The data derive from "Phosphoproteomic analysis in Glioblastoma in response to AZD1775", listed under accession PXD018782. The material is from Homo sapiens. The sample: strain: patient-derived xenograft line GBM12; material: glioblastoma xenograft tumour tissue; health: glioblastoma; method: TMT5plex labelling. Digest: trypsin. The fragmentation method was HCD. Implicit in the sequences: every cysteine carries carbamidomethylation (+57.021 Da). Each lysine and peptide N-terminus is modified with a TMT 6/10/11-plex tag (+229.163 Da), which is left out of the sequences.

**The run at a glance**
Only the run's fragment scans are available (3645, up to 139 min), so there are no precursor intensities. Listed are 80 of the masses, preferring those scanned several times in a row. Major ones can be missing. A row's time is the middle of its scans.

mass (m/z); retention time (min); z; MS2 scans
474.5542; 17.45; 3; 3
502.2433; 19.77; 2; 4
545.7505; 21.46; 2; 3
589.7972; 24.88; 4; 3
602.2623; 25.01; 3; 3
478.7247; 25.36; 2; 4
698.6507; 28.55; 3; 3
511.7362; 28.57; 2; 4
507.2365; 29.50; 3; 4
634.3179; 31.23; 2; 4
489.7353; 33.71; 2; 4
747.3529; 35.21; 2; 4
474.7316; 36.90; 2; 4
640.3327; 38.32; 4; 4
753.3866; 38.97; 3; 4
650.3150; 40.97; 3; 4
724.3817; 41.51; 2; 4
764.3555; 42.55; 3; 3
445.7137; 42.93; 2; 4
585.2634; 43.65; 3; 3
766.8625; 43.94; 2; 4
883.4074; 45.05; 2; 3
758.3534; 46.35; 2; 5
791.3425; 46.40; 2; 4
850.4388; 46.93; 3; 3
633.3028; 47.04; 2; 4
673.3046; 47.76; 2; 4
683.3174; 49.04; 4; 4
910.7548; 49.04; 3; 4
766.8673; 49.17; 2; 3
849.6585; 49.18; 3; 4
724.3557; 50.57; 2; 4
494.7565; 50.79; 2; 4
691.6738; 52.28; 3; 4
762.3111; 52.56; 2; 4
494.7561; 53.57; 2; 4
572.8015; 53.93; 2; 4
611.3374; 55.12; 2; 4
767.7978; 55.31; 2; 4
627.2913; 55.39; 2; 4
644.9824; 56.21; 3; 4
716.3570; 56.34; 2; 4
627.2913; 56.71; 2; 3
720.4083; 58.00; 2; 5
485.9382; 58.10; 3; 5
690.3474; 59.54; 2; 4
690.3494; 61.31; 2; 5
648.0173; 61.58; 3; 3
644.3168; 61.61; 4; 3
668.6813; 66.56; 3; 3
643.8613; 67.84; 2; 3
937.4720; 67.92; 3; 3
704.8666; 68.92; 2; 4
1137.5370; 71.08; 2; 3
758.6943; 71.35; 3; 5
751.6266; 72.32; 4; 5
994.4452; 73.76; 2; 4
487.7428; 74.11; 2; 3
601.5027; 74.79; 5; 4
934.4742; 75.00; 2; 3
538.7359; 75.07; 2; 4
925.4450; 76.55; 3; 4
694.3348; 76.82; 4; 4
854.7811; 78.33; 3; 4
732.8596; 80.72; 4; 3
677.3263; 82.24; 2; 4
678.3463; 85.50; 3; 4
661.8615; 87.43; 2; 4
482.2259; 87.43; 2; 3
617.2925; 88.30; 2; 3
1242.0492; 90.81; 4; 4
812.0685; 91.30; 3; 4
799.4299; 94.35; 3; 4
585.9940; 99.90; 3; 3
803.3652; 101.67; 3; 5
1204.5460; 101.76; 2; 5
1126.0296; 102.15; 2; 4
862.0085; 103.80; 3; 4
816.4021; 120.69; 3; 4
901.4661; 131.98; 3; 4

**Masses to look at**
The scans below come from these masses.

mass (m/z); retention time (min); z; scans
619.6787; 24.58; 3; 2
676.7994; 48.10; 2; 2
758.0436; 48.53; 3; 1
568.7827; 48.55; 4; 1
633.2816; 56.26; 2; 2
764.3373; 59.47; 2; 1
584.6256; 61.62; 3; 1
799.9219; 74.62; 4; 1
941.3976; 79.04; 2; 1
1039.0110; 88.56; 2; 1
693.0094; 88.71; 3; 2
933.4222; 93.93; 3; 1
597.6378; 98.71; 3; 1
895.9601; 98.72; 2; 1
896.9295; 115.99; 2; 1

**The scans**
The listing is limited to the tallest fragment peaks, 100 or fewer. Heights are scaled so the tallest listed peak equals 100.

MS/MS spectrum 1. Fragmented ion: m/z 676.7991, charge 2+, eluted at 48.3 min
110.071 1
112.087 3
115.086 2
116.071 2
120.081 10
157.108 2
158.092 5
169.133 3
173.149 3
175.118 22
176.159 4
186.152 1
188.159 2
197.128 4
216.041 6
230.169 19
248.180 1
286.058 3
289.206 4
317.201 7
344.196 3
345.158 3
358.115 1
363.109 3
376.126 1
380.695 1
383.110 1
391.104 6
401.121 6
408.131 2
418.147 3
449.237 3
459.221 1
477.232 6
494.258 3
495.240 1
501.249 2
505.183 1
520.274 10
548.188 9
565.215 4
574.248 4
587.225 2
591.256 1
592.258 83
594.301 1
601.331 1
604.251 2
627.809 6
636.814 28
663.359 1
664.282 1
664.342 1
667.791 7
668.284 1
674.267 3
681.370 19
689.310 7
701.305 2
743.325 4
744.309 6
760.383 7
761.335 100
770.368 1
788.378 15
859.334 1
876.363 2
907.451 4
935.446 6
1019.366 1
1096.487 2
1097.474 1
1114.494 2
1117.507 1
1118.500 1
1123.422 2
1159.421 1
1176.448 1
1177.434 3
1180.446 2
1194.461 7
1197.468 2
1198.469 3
Matches: {"SCDPVFY[Phospho]R": "99%"}
Fragment assignments: 175.12 -> y1 +R, 418.15 -> y2 +Y[Phospho], 565.22 -> y3 +F, 664.28 -> y4 +V, 761.34 -> y5 +P, 876.36 -> y6 +D, 317.20 -> b1 +S, 477.23 -> b2 +C, 592.26 -> b3 +D, 689.31 -> b4 +P, 788.38 -> b5 +V, 935.45 -> b6 +F, 157.11 -> y1-H2O, 158.09 -> y1-NH3, 401.12 -> y2-NH3, 548.19 -> y3-NH3, 744.31 -> y5-NH3, 859.33 -> y6-NH3, 1019.37 -> y7-NH3, 459.22 -> b2-H2O, 574.25 -> b3-H2O, 770.37 -> b5-H2O, 289.21 -> a1, 449.24 -> a2, 760.38 -> a5, 907.45 -> a6, 627.81 -> parent-H3PO4^2, 667.79 -> parent-H2O^2, 668.28 -> parent-NH3^2, 169.13 -> int. PV-CO, 197.13 -> int. PV, 344.20 -> int. PVF, 363.11 -> int. FY[Phospho]-CO, 391.10 -> int. FY[Phospho], 587.23 -> int. PVFY[Phospho], 112.09 -> imm R-NH3, 120.08 -> imm F, 216.04 -> imm Y(ph), 230.17 -> cleaved tag

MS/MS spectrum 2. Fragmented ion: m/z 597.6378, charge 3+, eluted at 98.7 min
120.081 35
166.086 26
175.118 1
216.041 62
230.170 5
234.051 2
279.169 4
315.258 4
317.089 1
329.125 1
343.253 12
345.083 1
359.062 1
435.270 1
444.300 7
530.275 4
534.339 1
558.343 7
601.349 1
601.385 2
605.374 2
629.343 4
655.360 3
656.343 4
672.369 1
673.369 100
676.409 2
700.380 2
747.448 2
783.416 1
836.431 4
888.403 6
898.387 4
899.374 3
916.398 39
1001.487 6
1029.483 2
Matches: {"NEGVATY[Phospho]AAAVLFR": "90%", "NEGVAT[Phospho]YAAAVLFR": "5%"}
The site of the modification is ambiguous.
Fragment assignments (first sequence): 175.12 -> y1 +R, 435.27 -> y3 +LF, 534.34 -> y4 +V, 605.37 -> y5 +A, 676.41 -> y6 +A, 747.45 -> y7 +A, 530.28 -> b3 +NEG, 629.34 -> b4 +V, 700.38 -> b5 +A, 783.42 -> b6-H2O, 601.35 -> a4, 120.08 -> imm F, 216.04 -> imm Y(ph), 230.17 -> cleaved tag

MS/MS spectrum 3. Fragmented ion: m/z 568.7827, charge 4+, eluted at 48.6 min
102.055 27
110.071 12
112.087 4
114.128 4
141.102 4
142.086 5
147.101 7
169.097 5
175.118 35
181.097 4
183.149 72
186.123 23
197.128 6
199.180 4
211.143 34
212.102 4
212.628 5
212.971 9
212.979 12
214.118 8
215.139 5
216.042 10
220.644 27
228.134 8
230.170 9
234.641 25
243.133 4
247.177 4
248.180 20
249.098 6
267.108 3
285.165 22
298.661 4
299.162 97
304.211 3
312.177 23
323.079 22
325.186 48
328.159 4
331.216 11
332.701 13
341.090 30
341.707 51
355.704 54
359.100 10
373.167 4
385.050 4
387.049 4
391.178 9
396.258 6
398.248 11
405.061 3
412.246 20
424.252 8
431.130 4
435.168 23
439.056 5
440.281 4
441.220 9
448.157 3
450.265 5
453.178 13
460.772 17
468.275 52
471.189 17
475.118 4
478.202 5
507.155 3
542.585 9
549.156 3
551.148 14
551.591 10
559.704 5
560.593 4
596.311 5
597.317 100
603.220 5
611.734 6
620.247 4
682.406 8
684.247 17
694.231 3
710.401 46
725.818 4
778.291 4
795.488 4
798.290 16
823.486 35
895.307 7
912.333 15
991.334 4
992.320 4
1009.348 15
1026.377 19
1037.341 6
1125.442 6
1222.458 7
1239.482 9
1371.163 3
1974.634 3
Matches: {"THEIIPINVNNNY[Phospho]EHR": "99%"}
Fragment assignments: 175.12 -> y1 +R, 312.18 -> y2 +H, 441.22 -> y3 +E, 684.25 -> y4 +Y[Phospho], 798.29 -> y5 +N, 912.33 -> y6 +N, 1026.38 -> y7 +N, 1125.44 -> y8 +V, 1239.48 -> y9 +N, 620.25 -> y9^2, 331.22 -> b1 +T, 468.28 -> b2 +H, 234.64 -> b2^2, 597.32 -> b3 +E, 299.16 -> b3^2, 710.40 -> b4 +I, 355.70 -> b4^2, 823.49 -> b5 +I, 412.25 -> b5^2, 460.77 -> b6^2 +P, 895.31 -> y6-NH3, 448.16 -> y6-NH3^2, 1009.35 -> y7-NH3, 1222.46 -> y9-NH3, 611.73 -> y9-NH3^2, 450.27 -> b2-H2O, 440.28 -> a2, 682.41 -> a4, 795.49 -> a5, 183.15 -> int. IP-CO, 186.12 -> int. NV-CO, 211.14 -> int. IP, 214.12 -> int. NV, 215.14 -> int. EI-CO, 228.13 -> int. IN, 243.13 -> int. EI, 249.10 -> int. HE-H2O, 267.11 -> int. HE, 325.19 -> int. PIN, 328.16 -> int. NVN, 424.25 -> int. PINV, 102.06 -> imm E, 110.07 -> imm H, 112.09 -> imm R-NH3, 216.04 -> imm Y(ph), 230.17 -> cleaved tag

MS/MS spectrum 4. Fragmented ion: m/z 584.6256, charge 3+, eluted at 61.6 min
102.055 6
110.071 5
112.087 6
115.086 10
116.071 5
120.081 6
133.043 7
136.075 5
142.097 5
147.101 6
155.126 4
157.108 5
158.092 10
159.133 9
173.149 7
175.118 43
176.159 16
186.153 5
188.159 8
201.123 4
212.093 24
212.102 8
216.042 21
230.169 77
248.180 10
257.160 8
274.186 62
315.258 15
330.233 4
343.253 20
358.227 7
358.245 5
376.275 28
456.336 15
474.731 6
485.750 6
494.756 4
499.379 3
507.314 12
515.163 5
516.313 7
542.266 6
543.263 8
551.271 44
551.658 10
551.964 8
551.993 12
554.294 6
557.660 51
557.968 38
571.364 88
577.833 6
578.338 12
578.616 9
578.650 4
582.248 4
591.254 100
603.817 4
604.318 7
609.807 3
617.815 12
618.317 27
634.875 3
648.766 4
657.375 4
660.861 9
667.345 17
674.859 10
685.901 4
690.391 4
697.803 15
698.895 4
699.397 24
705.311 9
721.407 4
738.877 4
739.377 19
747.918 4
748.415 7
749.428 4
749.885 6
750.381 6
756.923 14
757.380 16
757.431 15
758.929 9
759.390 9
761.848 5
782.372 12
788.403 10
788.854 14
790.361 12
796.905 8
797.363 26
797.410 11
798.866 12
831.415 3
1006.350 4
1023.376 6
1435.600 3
Matches: {"LLDY[Phospho]RDCMK": "99%"}
Fragment assignments: 376.28 -> y1 +K, 507.31 -> y2 +M, 667.35 -> y3 +C, 782.37 -> y4 +D, 591.25 -> y6^2 +Y[Phospho]R, 648.77 -> y7^2 +D, 705.31 -> y8^2 +L, 343.25 -> b1 +L, 456.34 -> b2 +L, 571.36 -> b3 +D, 485.75 -> b5^2 +Y[Phospho]R, 543.26 -> b6^2 +D, 582.25 -> y6-H2O^2, 315.26 -> a1, 551.96 -> parent-H3PO4^3, 578.62 -> parent-H2O^3, 515.16 -> int. DY[Phospho]R, 112.09 -> imm R-NH3, 133.04 -> imm C(cam), 136.08 -> imm Y, 216.04 -> imm Y(ph), 230.17 -> cleaved tag

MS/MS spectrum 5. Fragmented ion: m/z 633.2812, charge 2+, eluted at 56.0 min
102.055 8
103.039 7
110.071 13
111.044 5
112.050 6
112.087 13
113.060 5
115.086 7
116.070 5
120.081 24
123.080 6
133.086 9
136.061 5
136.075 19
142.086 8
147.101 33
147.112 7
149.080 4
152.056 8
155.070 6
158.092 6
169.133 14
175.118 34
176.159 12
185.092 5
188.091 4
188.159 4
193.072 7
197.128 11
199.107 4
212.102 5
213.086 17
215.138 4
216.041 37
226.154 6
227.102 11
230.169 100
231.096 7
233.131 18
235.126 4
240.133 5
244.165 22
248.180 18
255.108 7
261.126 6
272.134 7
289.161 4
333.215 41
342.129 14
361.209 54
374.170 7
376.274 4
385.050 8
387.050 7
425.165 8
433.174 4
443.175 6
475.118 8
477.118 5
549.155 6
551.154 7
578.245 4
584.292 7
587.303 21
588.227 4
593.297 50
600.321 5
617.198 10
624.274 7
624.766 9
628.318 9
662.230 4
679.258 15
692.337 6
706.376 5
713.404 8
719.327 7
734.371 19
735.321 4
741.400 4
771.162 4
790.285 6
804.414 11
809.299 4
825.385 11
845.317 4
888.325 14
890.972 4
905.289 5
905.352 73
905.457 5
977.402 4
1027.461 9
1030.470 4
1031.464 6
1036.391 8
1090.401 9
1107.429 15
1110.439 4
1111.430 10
Matches: {"MPEFY[Phospho]NR": "99%"}
Fragment assignments: 175.12 -> y1 +R, 289.16 -> y2 +N, 679.26 -> y4 +FY[Phospho], 905.35 -> y6 +PE, 361.21 -> b1 +M, 587.30 -> b3 +PE, 734.37 -> b4 +F, 977.40 -> b5 +Y[Phospho], 158.09 -> y1-NH3, 272.13 -> y2-NH3, 662.23 -> y4-NH3, 790.29 -> y5-H2O, 888.33 -> y6-NH3, 333.22 -> a1, 706.38 -> a4, 584.29 -> parent-H3PO4^2, 624.27 -> parent-H2O^2, 624.77 -> parent-NH3^2, 374.17 -> int. PEF, 617.20 -> int. PEFY[Phospho], 102.06 -> imm E, 112.09 -> imm R-NH3, 120.08 -> imm F, 136.08 -> imm Y, 216.04 -> imm Y(ph), 230.17 -> cleaved tag

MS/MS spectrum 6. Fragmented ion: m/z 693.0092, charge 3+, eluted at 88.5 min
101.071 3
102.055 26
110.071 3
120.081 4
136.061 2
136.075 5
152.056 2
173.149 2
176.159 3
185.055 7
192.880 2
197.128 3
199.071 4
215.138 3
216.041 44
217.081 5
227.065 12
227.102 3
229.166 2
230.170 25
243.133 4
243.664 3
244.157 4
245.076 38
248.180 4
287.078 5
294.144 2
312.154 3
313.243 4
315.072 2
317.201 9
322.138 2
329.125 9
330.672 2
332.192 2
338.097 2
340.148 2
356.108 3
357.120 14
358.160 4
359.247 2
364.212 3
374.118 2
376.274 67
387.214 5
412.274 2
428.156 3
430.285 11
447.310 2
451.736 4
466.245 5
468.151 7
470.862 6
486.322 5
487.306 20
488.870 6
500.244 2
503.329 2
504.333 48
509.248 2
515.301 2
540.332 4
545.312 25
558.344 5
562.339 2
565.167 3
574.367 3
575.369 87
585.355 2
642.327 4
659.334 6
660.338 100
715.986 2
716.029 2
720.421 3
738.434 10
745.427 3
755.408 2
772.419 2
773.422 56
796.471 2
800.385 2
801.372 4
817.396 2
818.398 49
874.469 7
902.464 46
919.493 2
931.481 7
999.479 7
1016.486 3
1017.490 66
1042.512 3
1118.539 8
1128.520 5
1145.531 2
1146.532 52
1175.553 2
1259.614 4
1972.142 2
Matches: {"SIDDLEDELY[Phospho]AQK": "99%"}
Fragment assignments: 376.27 -> y1 +K, 504.33 -> y2 +Q, 575.37 -> y3 +A, 818.40 -> y4 +Y[Phospho], 931.48 -> y5 +L, 466.25 -> y5^2, 1175.55 -> y7 +DE, 317.20 -> b1 +S, 430.29 -> b2 +I, 545.31 -> b3 +D, 660.34 -> b4 +D, 773.42 -> b5 +L, 902.46 -> b6 +E, 1017.49 -> b7 +D, 1146.53 -> b8 +E, 1259.61 -> b9 +L, 359.25 -> y1-NH3, 486.32 -> y2-H2O, 487.31 -> y2-NH3, 244.16 -> y2-NH3^2, 558.34 -> y3-NH3, 800.39 -> y4-H2O, 801.37 -> y4-NH3, 1042.51 -> y6-H2O, 412.27 -> b2-H2O, 642.33 -> b4-H2O, 755.41 -> b5-H2O, 999.48 -> b7-H2O, 1128.52 -> b8-H2O, 745.43 -> a5, 874.47 -> a6, 1118.54 -> a8, 215.14 -> int. LE-CO, 217.08 -> int. ED-CO, 227.07 -> int. ED-H2O, 243.13 -> int. LE, 245.08 -> int. ED, 287.08 -> int. Y[Phospho]A-CO, 315.07 -> int. Y[Phospho]A, 329.13 -> int. LY[Phospho]-CO, 340.15 -> int. DLE-H2O, 356.11 -> int. EDE-H2O, 357.12 -> int. LY[Phospho], 358.16 -> int. DLE, 374.12 -> int. EDE, 428.16 -> int. LY[Phospho]A, 101.07 -> imm Q, 102.06 -> imm E, 136.08 -> imm Y, 216.04 -> imm Y(ph), 230.17 -> cleaved tag

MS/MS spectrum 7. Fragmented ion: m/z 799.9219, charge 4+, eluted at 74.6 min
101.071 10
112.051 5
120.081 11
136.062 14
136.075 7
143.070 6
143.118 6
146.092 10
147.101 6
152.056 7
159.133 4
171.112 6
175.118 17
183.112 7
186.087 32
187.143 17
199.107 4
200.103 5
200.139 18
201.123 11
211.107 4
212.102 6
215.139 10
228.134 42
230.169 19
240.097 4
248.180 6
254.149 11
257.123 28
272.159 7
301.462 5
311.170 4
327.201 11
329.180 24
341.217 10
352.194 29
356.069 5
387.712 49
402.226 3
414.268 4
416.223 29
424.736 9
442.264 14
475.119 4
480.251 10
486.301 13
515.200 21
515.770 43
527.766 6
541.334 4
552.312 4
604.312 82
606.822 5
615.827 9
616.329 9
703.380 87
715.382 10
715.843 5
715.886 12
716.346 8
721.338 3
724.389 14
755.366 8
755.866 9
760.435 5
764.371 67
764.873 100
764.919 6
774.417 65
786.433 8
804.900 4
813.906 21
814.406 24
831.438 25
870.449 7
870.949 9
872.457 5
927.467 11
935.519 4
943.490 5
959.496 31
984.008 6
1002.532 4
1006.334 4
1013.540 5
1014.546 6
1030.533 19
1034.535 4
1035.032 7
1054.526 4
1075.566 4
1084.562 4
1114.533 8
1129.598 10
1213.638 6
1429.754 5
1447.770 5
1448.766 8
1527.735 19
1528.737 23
Matches: {"ASTDVAGQAVTINLVPTEEQAKPY[Phospho]R": "99%"}
Fragment assignments: 175.12 -> y1 +R, 515.20 -> y3 +PY[Phospho], 872.46 -> y4 +K, 943.49 -> y5 +A, 715.84 -> y9^2, 1527.74 -> y10 +P, 764.37 -> y10^2, 813.91 -> y11^2 +V, 870.45 -> y12^2 +L, 927.47 -> y13^2 +N, 984.01 -> y14^2 +I, 1034.54 -> y15^2 +T, 604.31 -> b4, 703.38 -> b5 +V, 774.42 -> b6 +A, 831.44 -> b7 +G, 959.50 -> b8 +Q, 1030.53 -> b9 +A, 1129.60 -> b10 +V, 1054.53 -> y6-NH3, 527.77 -> y6-NH3^2, 755.37 -> y10-H2O^2, 804.90 -> y11-H2O^2, 1002.53 -> a9, 228.13 -> int. VAG, 254.15 -> int. AVT-H2O, 257.12 -> int. AGQ, 272.16 -> int. AVT, 311.17 -> int. TIN-H2O, 327.20 -> int. NLV, 329.18 -> int. TIN, 341.22 -> int. INL, 442.26 -> int. TINL, 101.07 -> imm Q, 136.08 -> imm Y, 230.17 -> cleaved tag, 716.35 -> y9^2 M+1, 755.87 -> y10-H2O^2 M+1, 764.87 -> y10^2 M+1, 814.41 -> y11^2 M+1, 870.95 -> y12^2 M+1, 1035.03 -> y15^2 M+1, 1528.74 -> y10 M+1

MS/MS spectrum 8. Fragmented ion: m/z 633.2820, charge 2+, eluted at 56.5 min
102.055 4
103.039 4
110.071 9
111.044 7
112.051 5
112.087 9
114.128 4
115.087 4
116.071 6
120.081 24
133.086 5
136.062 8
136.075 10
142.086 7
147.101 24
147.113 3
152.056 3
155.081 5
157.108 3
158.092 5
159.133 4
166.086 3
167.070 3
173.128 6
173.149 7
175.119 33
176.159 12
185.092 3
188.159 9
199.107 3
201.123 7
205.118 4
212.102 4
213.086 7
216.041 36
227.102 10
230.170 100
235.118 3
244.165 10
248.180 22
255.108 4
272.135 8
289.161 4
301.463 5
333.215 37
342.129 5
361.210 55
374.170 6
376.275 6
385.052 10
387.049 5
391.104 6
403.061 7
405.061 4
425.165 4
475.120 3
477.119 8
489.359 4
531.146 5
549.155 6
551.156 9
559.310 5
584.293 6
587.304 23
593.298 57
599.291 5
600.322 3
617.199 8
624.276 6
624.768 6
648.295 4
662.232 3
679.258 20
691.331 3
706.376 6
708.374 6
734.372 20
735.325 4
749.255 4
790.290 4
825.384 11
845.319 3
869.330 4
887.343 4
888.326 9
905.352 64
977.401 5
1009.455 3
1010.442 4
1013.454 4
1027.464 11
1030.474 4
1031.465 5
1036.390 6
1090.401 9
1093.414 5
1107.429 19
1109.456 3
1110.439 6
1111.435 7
Same precursor as scan 5 and at about the same time. Shared peaks include scan 5's b1, b3, b4, b5, y1, y2, y4 and y6.
Matches: {"MPEFY[Phospho]NR": "99%"}
Fragment assignments: 175.12 -> y1 +R, 289.16 -> y2 +N, 679.26 -> y4 +FY[Phospho], 905.35 -> y6 +PE, 361.21 -> b1 +M, 587.30 -> b3 +PE, 734.37 -> b4 +F, 977.40 -> b5 +Y[Phospho], 157.11 -> y1-H2O, 158.09 -> y1-NH3, 272.14 -> y2-NH3, 662.23 -> y4-NH3, 790.29 -> y5-H2O, 887.34 -> y6-H2O, 888.33 -> y6-NH3, 333.22 -> a1, 559.31 -> a3, 706.38 -> a4, 584.29 -> parent-H3PO4^2, 624.28 -> parent-H2O^2, 624.77 -> parent-NH3^2, 374.17 -> int. PEF, 617.20 -> int. PEFY[Phospho], 102.06 -> imm E, 112.09 -> imm R-NH3, 120.08 -> imm F, 136.08 -> imm Y, 216.04 -> imm Y(ph), 230.17 -> cleaved tag

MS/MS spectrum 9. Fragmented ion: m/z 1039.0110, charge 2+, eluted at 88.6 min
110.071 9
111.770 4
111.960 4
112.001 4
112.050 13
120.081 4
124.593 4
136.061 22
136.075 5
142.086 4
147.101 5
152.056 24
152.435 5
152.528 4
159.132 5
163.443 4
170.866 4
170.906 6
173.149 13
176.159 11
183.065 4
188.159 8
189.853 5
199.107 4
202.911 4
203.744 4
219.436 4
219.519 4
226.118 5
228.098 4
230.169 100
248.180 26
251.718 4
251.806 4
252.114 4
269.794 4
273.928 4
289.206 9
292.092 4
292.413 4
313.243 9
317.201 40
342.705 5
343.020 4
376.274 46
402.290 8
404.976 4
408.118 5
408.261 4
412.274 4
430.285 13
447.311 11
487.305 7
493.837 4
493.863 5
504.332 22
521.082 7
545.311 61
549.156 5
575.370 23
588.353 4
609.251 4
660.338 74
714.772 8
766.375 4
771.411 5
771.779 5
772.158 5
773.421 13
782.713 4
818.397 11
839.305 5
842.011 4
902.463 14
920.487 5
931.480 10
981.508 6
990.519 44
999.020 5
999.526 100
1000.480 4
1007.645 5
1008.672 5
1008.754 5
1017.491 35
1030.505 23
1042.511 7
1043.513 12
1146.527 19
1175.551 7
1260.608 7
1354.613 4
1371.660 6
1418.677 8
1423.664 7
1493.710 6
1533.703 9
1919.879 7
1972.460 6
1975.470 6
The same neutral mass as scan 6, at another charge and at about the same time. Recurring here: scan 6's b7, b8, y1, y2, y3, y4, y5 and y7.
Matches: {"SIDDLEDELY[Phospho]AQK": "99%"}
Fragment assignments: 376.27 -> y1 +K, 504.33 -> y2 +Q, 575.37 -> y3 +A, 818.40 -> y4 +Y[Phospho], 931.48 -> y5 +L, 1175.55 -> y7 +DE, 317.20 -> b1 +S, 430.29 -> b2 +I, 545.31 -> b3 +D, 660.34 -> b4 +D, 773.42 -> b5 +L, 902.46 -> b6 +E, 1017.49 -> b7 +D, 1146.53 -> b8 +E, 487.31 -> y2-NH3, 1042.51 -> y6-H2O, 412.27 -> b2-H2O, 289.21 -> a1, 402.29 -> a2, 136.08 -> imm Y, 230.17 -> cleaved tag

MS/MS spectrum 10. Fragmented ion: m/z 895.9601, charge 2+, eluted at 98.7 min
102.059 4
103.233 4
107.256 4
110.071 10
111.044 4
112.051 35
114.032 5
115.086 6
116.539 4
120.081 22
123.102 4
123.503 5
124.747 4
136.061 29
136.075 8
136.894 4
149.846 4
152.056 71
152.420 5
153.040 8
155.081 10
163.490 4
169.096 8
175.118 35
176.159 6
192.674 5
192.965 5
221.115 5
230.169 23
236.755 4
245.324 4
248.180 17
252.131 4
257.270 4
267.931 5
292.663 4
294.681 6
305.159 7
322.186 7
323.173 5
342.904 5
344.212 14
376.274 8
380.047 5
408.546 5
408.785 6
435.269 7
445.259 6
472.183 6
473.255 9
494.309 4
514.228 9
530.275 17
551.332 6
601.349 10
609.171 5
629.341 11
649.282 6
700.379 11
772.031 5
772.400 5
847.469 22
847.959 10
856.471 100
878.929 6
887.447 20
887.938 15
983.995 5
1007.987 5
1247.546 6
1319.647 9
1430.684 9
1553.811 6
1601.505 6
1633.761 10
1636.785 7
Same neutral mass as scan 2, at another charge and at about the same time. The peaks in common include that scan's b3, b4, b5, y1 and y3.
Matches: {"NEGVATY[Phospho]AAAVLFR": "80%", "NEGVAT[Phospho]YAAAVLFR": "10%"}
The site of the modification is ambiguous.
Fragment assignments (first sequence): 175.12 -> y1 +R, 322.19 -> y2 +F, 435.27 -> y3 +L, 344.21 -> b1 +N, 473.26 -> b2 +E, 530.28 -> b3 +G, 629.34 -> b4 +V, 700.38 -> b5 +A, 305.16 -> y2-NH3, 445.26 -> a2, 601.35 -> a4, 887.45 -> parent-NH3^2, 120.08 -> imm F, 136.08 -> imm Y, 230.17 -> cleaved tag

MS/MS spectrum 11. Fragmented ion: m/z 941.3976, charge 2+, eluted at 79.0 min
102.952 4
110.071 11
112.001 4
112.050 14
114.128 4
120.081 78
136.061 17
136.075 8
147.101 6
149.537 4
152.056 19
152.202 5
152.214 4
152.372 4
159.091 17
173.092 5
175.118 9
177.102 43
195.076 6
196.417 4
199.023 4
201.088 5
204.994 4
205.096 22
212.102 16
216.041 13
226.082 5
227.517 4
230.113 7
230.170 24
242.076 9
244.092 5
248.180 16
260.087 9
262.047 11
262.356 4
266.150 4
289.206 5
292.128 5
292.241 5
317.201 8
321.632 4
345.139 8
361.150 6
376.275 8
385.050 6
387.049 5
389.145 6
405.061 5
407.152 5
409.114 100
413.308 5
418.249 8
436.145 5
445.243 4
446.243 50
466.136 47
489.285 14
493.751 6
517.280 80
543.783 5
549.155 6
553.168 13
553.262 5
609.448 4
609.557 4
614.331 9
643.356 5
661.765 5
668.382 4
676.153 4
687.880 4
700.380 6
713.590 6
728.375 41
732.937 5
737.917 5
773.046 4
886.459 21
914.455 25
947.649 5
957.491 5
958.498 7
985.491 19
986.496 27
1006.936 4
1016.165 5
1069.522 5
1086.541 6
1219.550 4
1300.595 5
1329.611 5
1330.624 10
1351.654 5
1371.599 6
Matches: {"SEAPNWATQDSGFY[Phospho]": "99%"}
Fragment assignments: 262.05 -> y1 +Y[Phospho], 409.11 -> y2 +F, 466.14 -> y3 +G, 553.17 -> y4 +S, 317.20 -> b1 +S, 446.24 -> b2 +E, 517.28 -> b3 +A, 614.33 -> b4 +P, 728.38 -> b5 +N, 914.46 -> b6 +W, 985.49 -> b7 +A, 1086.54 -> b8 +T, 1069.52 -> b8-NH3, 289.21 -> a1, 418.25 -> a2, 489.29 -> a3, 700.38 -> a5, 886.46 -> a6, 957.49 -> a7, 173.09 -> int. AT, 177.10 -> int. GF-CO, 201.09 -> int. EA, 205.10 -> int. GF, 212.10 -> int. PN, 230.11 -> int. TQ, 242.08 -> int. DSG-H2O, 244.09 -> int. QD, 260.09 -> int. DSG, 292.13 -> int. SGF, 345.14 -> int. TQD, 407.15 -> int. DSGF, 120.08 -> imm F, 136.08 -> imm Y, 159.09 -> imm W, 216.04 -> imm Y(ph), 230.17 -> cleaved tag

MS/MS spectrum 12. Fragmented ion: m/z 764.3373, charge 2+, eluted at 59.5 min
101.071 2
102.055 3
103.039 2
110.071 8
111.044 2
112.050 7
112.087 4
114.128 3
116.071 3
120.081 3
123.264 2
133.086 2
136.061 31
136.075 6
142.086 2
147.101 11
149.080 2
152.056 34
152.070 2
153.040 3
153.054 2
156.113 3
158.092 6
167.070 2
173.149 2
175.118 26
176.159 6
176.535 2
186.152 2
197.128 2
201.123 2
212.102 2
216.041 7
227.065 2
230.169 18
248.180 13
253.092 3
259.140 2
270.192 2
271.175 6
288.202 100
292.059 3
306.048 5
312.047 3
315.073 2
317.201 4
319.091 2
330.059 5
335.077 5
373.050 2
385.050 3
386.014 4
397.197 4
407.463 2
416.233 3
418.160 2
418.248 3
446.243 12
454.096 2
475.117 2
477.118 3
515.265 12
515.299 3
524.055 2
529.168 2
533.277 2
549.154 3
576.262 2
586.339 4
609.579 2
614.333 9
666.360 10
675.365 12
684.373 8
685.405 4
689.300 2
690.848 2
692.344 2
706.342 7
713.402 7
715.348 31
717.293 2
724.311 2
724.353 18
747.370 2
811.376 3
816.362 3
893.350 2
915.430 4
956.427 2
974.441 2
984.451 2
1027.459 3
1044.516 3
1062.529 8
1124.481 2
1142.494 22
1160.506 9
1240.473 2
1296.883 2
Matches: {"SES[Phospho]VVY[Phospho]ADIR": "99%"}
Fragment assignments: 175.12 -> y1 +R, 288.20 -> y2 +I, 717.29 -> y5 +Y[Phospho]AD, 816.36 -> y6 +V, 915.43 -> y7 +V, 317.20 -> b1 +S, 446.24 -> b2 +E, 811.38 -> b5 +S[Phospho]VV, 1240.47 -> b8 +Y[Phospho]AD, 158.09 -> y1-NH3, 270.19 -> y2-H2O, 271.18 -> y2-NH3, 984.45 -> y8-H3PO4, 515.27 -> b3-H3PO4, 614.33 -> b4-H3PO4, 713.40 -> b5-H3PO4, 956.43 -> b6-H3PO4, 1027.46 -> b7-H3PO4, 1142.49 -> b8-H3PO4, 418.25 -> a2, 715.35 -> parent-H3PO4^2, 315.07 -> int. Y[Phospho]A, 529.17 -> int. VY[Phospho]AD, 102.06 -> imm E, 112.09 -> imm R-NH3, 136.08 -> imm Y, 216.04 -> imm Y(ph), 230.17 -> cleaved tag

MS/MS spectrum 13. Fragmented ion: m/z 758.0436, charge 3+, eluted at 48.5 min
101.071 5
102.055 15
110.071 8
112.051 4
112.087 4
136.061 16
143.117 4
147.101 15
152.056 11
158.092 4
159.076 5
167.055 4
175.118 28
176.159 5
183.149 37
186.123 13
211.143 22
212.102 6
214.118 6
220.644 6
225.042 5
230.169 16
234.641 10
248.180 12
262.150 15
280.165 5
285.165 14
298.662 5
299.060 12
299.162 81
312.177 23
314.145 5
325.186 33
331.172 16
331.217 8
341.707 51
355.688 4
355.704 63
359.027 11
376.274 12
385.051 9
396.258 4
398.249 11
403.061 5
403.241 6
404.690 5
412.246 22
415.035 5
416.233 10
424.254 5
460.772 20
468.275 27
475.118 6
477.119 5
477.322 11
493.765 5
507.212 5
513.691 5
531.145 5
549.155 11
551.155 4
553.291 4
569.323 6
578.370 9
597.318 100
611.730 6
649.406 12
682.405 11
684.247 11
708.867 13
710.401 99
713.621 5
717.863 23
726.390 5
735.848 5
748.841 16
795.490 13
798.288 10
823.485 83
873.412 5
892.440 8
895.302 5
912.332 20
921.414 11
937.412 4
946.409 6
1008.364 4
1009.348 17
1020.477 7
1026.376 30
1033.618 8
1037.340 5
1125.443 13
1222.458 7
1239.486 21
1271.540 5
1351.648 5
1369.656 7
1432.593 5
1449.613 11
Same neutral mass as scan 3, in a different charge state and at about the same time. The peaks in common include that scan's y1, y2, y4, y5, y6, y7, y8 and y9.
Matches: {"THEIIPINVNNNY[Phospho]EHR": "99%"}
Fragment assignments: 175.12 -> y1 +R, 312.18 -> y2 +H, 684.25 -> y4 +Y[Phospho]E, 798.29 -> y5 +N, 912.33 -> y6 +N, 1026.38 -> y7 +N, 513.69 -> y7^2, 1125.44 -> y8 +V, 1239.49 -> y9 +N, 1449.61 -> y11 +PI, 331.22 -> b1 +T, 468.28 -> b2 +H, 234.64 -> b2^2, 597.32 -> b3 +E, 299.16 -> b3^2, 710.40 -> b4 +I, 355.70 -> b4^2, 823.49 -> b5 +I, 412.25 -> b5^2, 460.77 -> b6^2 +P, 1033.62 -> b7 +I, 158.09 -> y1-NH3, 895.30 -> y6-NH3, 1008.36 -> y7-H2O, 1009.35 -> y7-NH3, 1222.46 -> y9-NH3, 611.73 -> y9-NH3^2, 1432.59 -> y11-NH3, 403.24 -> b5-H2O^2, 569.32 -> a3, 682.41 -> a4, 795.49 -> a5, 183.15 -> int. IP-CO, 186.12 -> int. NV-CO, 211.14 -> int. IP, 214.12 -> int. NV, 325.19 -> int. PIN, 424.25 -> int. PINV, 102.06 -> imm E, 110.07 -> imm H, 112.09 -> imm R-NH3, 230.17 -> cleaved tag

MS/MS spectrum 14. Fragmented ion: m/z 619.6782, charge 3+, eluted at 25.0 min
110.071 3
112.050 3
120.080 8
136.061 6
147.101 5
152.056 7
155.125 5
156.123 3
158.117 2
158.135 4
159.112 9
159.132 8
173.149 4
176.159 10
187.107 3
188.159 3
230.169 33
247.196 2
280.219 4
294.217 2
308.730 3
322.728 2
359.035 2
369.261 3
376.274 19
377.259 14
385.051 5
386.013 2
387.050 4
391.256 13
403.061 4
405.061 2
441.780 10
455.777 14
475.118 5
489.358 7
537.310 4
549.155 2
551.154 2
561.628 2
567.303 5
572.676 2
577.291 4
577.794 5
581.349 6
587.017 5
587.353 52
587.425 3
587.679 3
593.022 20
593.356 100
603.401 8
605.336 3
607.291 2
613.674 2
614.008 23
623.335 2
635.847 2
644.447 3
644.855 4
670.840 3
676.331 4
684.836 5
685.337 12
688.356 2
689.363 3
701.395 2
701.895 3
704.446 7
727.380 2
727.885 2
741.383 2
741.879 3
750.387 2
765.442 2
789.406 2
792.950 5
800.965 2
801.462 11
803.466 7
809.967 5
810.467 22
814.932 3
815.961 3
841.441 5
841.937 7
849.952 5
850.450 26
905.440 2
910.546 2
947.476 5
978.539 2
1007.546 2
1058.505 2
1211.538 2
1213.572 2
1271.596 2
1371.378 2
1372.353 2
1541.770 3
Matches: {"KGHEY[Phospho]TNIK": "99%"}
Fragment assignments: 376.27 -> y1 +K, 489.36 -> y2 +I, 603.40 -> y3 +N, 704.45 -> y4 +T, 947.48 -> y5 +Y[Phospho], 1213.57 -> y7 +HE, 607.29 -> y7^2, 587.43 -> b1 +K, 294.22 -> b1^2, 644.45 -> b2 +G, 322.73 -> b2^2, 391.26 -> b3^2 +H, 910.55 -> b4 +E, 455.78 -> b4^2, 577.29 -> b5^2 +Y[Phospho], 684.84 -> b7^2 +TN, 741.38 -> b8^2 +I, 1058.51 -> y6-H2O, 587.02 -> parent-H3PO4^3, 613.67 -> parent-H2O^3, 110.07 -> imm H, 230.17 -> cleaved tag, 577.79 -> b5^2 M+1, 741.88 -> b8^2 M+1

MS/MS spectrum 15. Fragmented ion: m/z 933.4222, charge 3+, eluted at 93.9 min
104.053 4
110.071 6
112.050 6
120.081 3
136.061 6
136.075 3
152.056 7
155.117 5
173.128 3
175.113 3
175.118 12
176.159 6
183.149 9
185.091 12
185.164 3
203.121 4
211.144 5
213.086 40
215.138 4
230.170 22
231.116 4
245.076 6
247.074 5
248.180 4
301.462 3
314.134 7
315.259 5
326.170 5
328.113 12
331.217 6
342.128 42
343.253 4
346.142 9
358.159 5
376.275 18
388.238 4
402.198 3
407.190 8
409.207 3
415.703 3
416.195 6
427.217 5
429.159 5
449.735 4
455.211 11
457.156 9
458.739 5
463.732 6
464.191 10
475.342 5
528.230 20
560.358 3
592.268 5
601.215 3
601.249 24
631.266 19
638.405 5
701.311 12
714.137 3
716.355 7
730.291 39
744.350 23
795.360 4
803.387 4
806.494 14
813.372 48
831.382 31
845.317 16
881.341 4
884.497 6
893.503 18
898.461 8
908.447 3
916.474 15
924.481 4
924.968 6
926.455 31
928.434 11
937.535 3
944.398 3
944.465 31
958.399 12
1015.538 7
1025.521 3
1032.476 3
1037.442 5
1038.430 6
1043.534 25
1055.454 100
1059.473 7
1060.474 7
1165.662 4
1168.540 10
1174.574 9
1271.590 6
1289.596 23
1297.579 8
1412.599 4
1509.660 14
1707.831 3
Matches: {"TGY[Phospho]LSIVMDPDELPLDEHCER": "99%"}
Fragment assignments: 175.12 -> y1 +R, 464.19 -> y3 +CE, 601.25 -> y4 +H, 730.29 -> y5 +E, 845.32 -> y6 +D, 958.40 -> y7 +L, 1055.45 -> y8 +P, 528.23 -> y8^2, 1168.54 -> y9 +L, 1297.58 -> y10 +E, 1412.60 -> y11 +D, 1509.66 -> y12 +P, 331.22 -> b1 +T, 388.24 -> b2 +G, 631.27 -> b3 +Y[Phospho], 744.35 -> b4 +L, 831.38 -> b5 +S, 944.47 -> b6 +I, 1043.53 -> b7 +V, 1174.57 -> b8 +M, 1289.60 -> b9 +D, 1037.44 -> y8-H2O, 1038.43 -> y8-NH3, 813.37 -> b5-H2O, 926.46 -> b6-H2O, 1025.52 -> b7-H2O, 1271.59 -> b9-H2O, 716.36 -> a4, 803.39 -> a5, 916.47 -> a6, 1015.54 -> a7, 183.15 -> int. LP-CO, 185.09 -> int. DP-CO, 203.12 -> int. VM-CO, 211.14 -> int. LP, 213.09 -> int. DP, 231.12 -> int. VM, 245.08 -> int. DE, 247.07 -> int. MD, 326.17 -> int. PLD, 328.11 -> int. DPD, 342.13 -> int. PDE, 346.14 -> int. VMD, 358.16 -> int. DEL, 455.21 -> int. PDEL, 457.16 -> int. DPDE, 592.27 -> int. PLDEH, 104.05 -> imm M, 110.07 -> imm H, 136.08 -> imm Y, 230.17 -> cleaved tag

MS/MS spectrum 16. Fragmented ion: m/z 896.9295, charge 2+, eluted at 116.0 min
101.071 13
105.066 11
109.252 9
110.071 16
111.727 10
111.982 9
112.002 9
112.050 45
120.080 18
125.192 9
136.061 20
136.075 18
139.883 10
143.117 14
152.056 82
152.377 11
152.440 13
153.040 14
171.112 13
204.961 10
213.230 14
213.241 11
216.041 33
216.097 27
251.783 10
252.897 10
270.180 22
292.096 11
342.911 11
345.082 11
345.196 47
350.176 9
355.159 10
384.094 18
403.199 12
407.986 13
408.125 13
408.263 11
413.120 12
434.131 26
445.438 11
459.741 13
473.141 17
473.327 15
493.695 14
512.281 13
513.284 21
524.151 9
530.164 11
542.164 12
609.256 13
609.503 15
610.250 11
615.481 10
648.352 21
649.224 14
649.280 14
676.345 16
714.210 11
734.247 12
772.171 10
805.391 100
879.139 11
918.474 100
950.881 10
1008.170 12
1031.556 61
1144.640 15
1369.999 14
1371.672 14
Matches: {"DPAYELLITGGTY[Phospho]A": "95%"}
Fragment assignments: 434.13 -> y3 +TY[Phospho]A, 649.22 -> y6 +TGG, 345.20 -> b1 +D, 513.28 -> b3 +PA, 676.35 -> b4 +Y, 805.39 -> b5 +E, 918.47 -> b6 +L, 1031.56 -> b7 +L, 1144.64 -> b8 +I, 473.14 -> y4-H2O, 530.16 -> y5-H2O, 648.35 -> a4, 216.10 -> int. TGG, 136.08 -> imm Y, 216.04 -> imm Y(ph)

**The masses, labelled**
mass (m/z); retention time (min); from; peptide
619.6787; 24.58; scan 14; KGHEY[Phospho]TNIK
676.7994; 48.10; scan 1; SCDPVFY[Phospho]R
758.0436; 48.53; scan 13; THEIIPINVNNNY[Phospho]EHR
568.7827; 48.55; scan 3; THEIIPINVNNNY[Phospho]EHR
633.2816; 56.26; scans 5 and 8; MPEFY[Phospho]NR
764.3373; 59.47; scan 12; SES[Phospho]VVY[Phospho]ADIR
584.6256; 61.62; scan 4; LLDY[Phospho]RDCMK
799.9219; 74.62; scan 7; ASTDVAGQAVTINLVPTEEQAKPY[Phospho]R
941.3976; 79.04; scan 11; SEAPNWATQDSGFY[Phospho]
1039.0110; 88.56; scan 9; SIDDLEDELY[Phospho]AQK
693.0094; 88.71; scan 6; SIDDLEDELY[Phospho]AQK
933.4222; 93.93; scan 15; TGY[Phospho]LSIVMDPDELPLDEHCER
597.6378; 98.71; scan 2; NEGVATY[Phospho]AAAVLFR (site uncertain)
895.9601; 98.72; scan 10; NEGVATY[Phospho]AAAVLFR (site uncertain)
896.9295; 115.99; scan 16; DPAYELLITGGTY[Phospho]A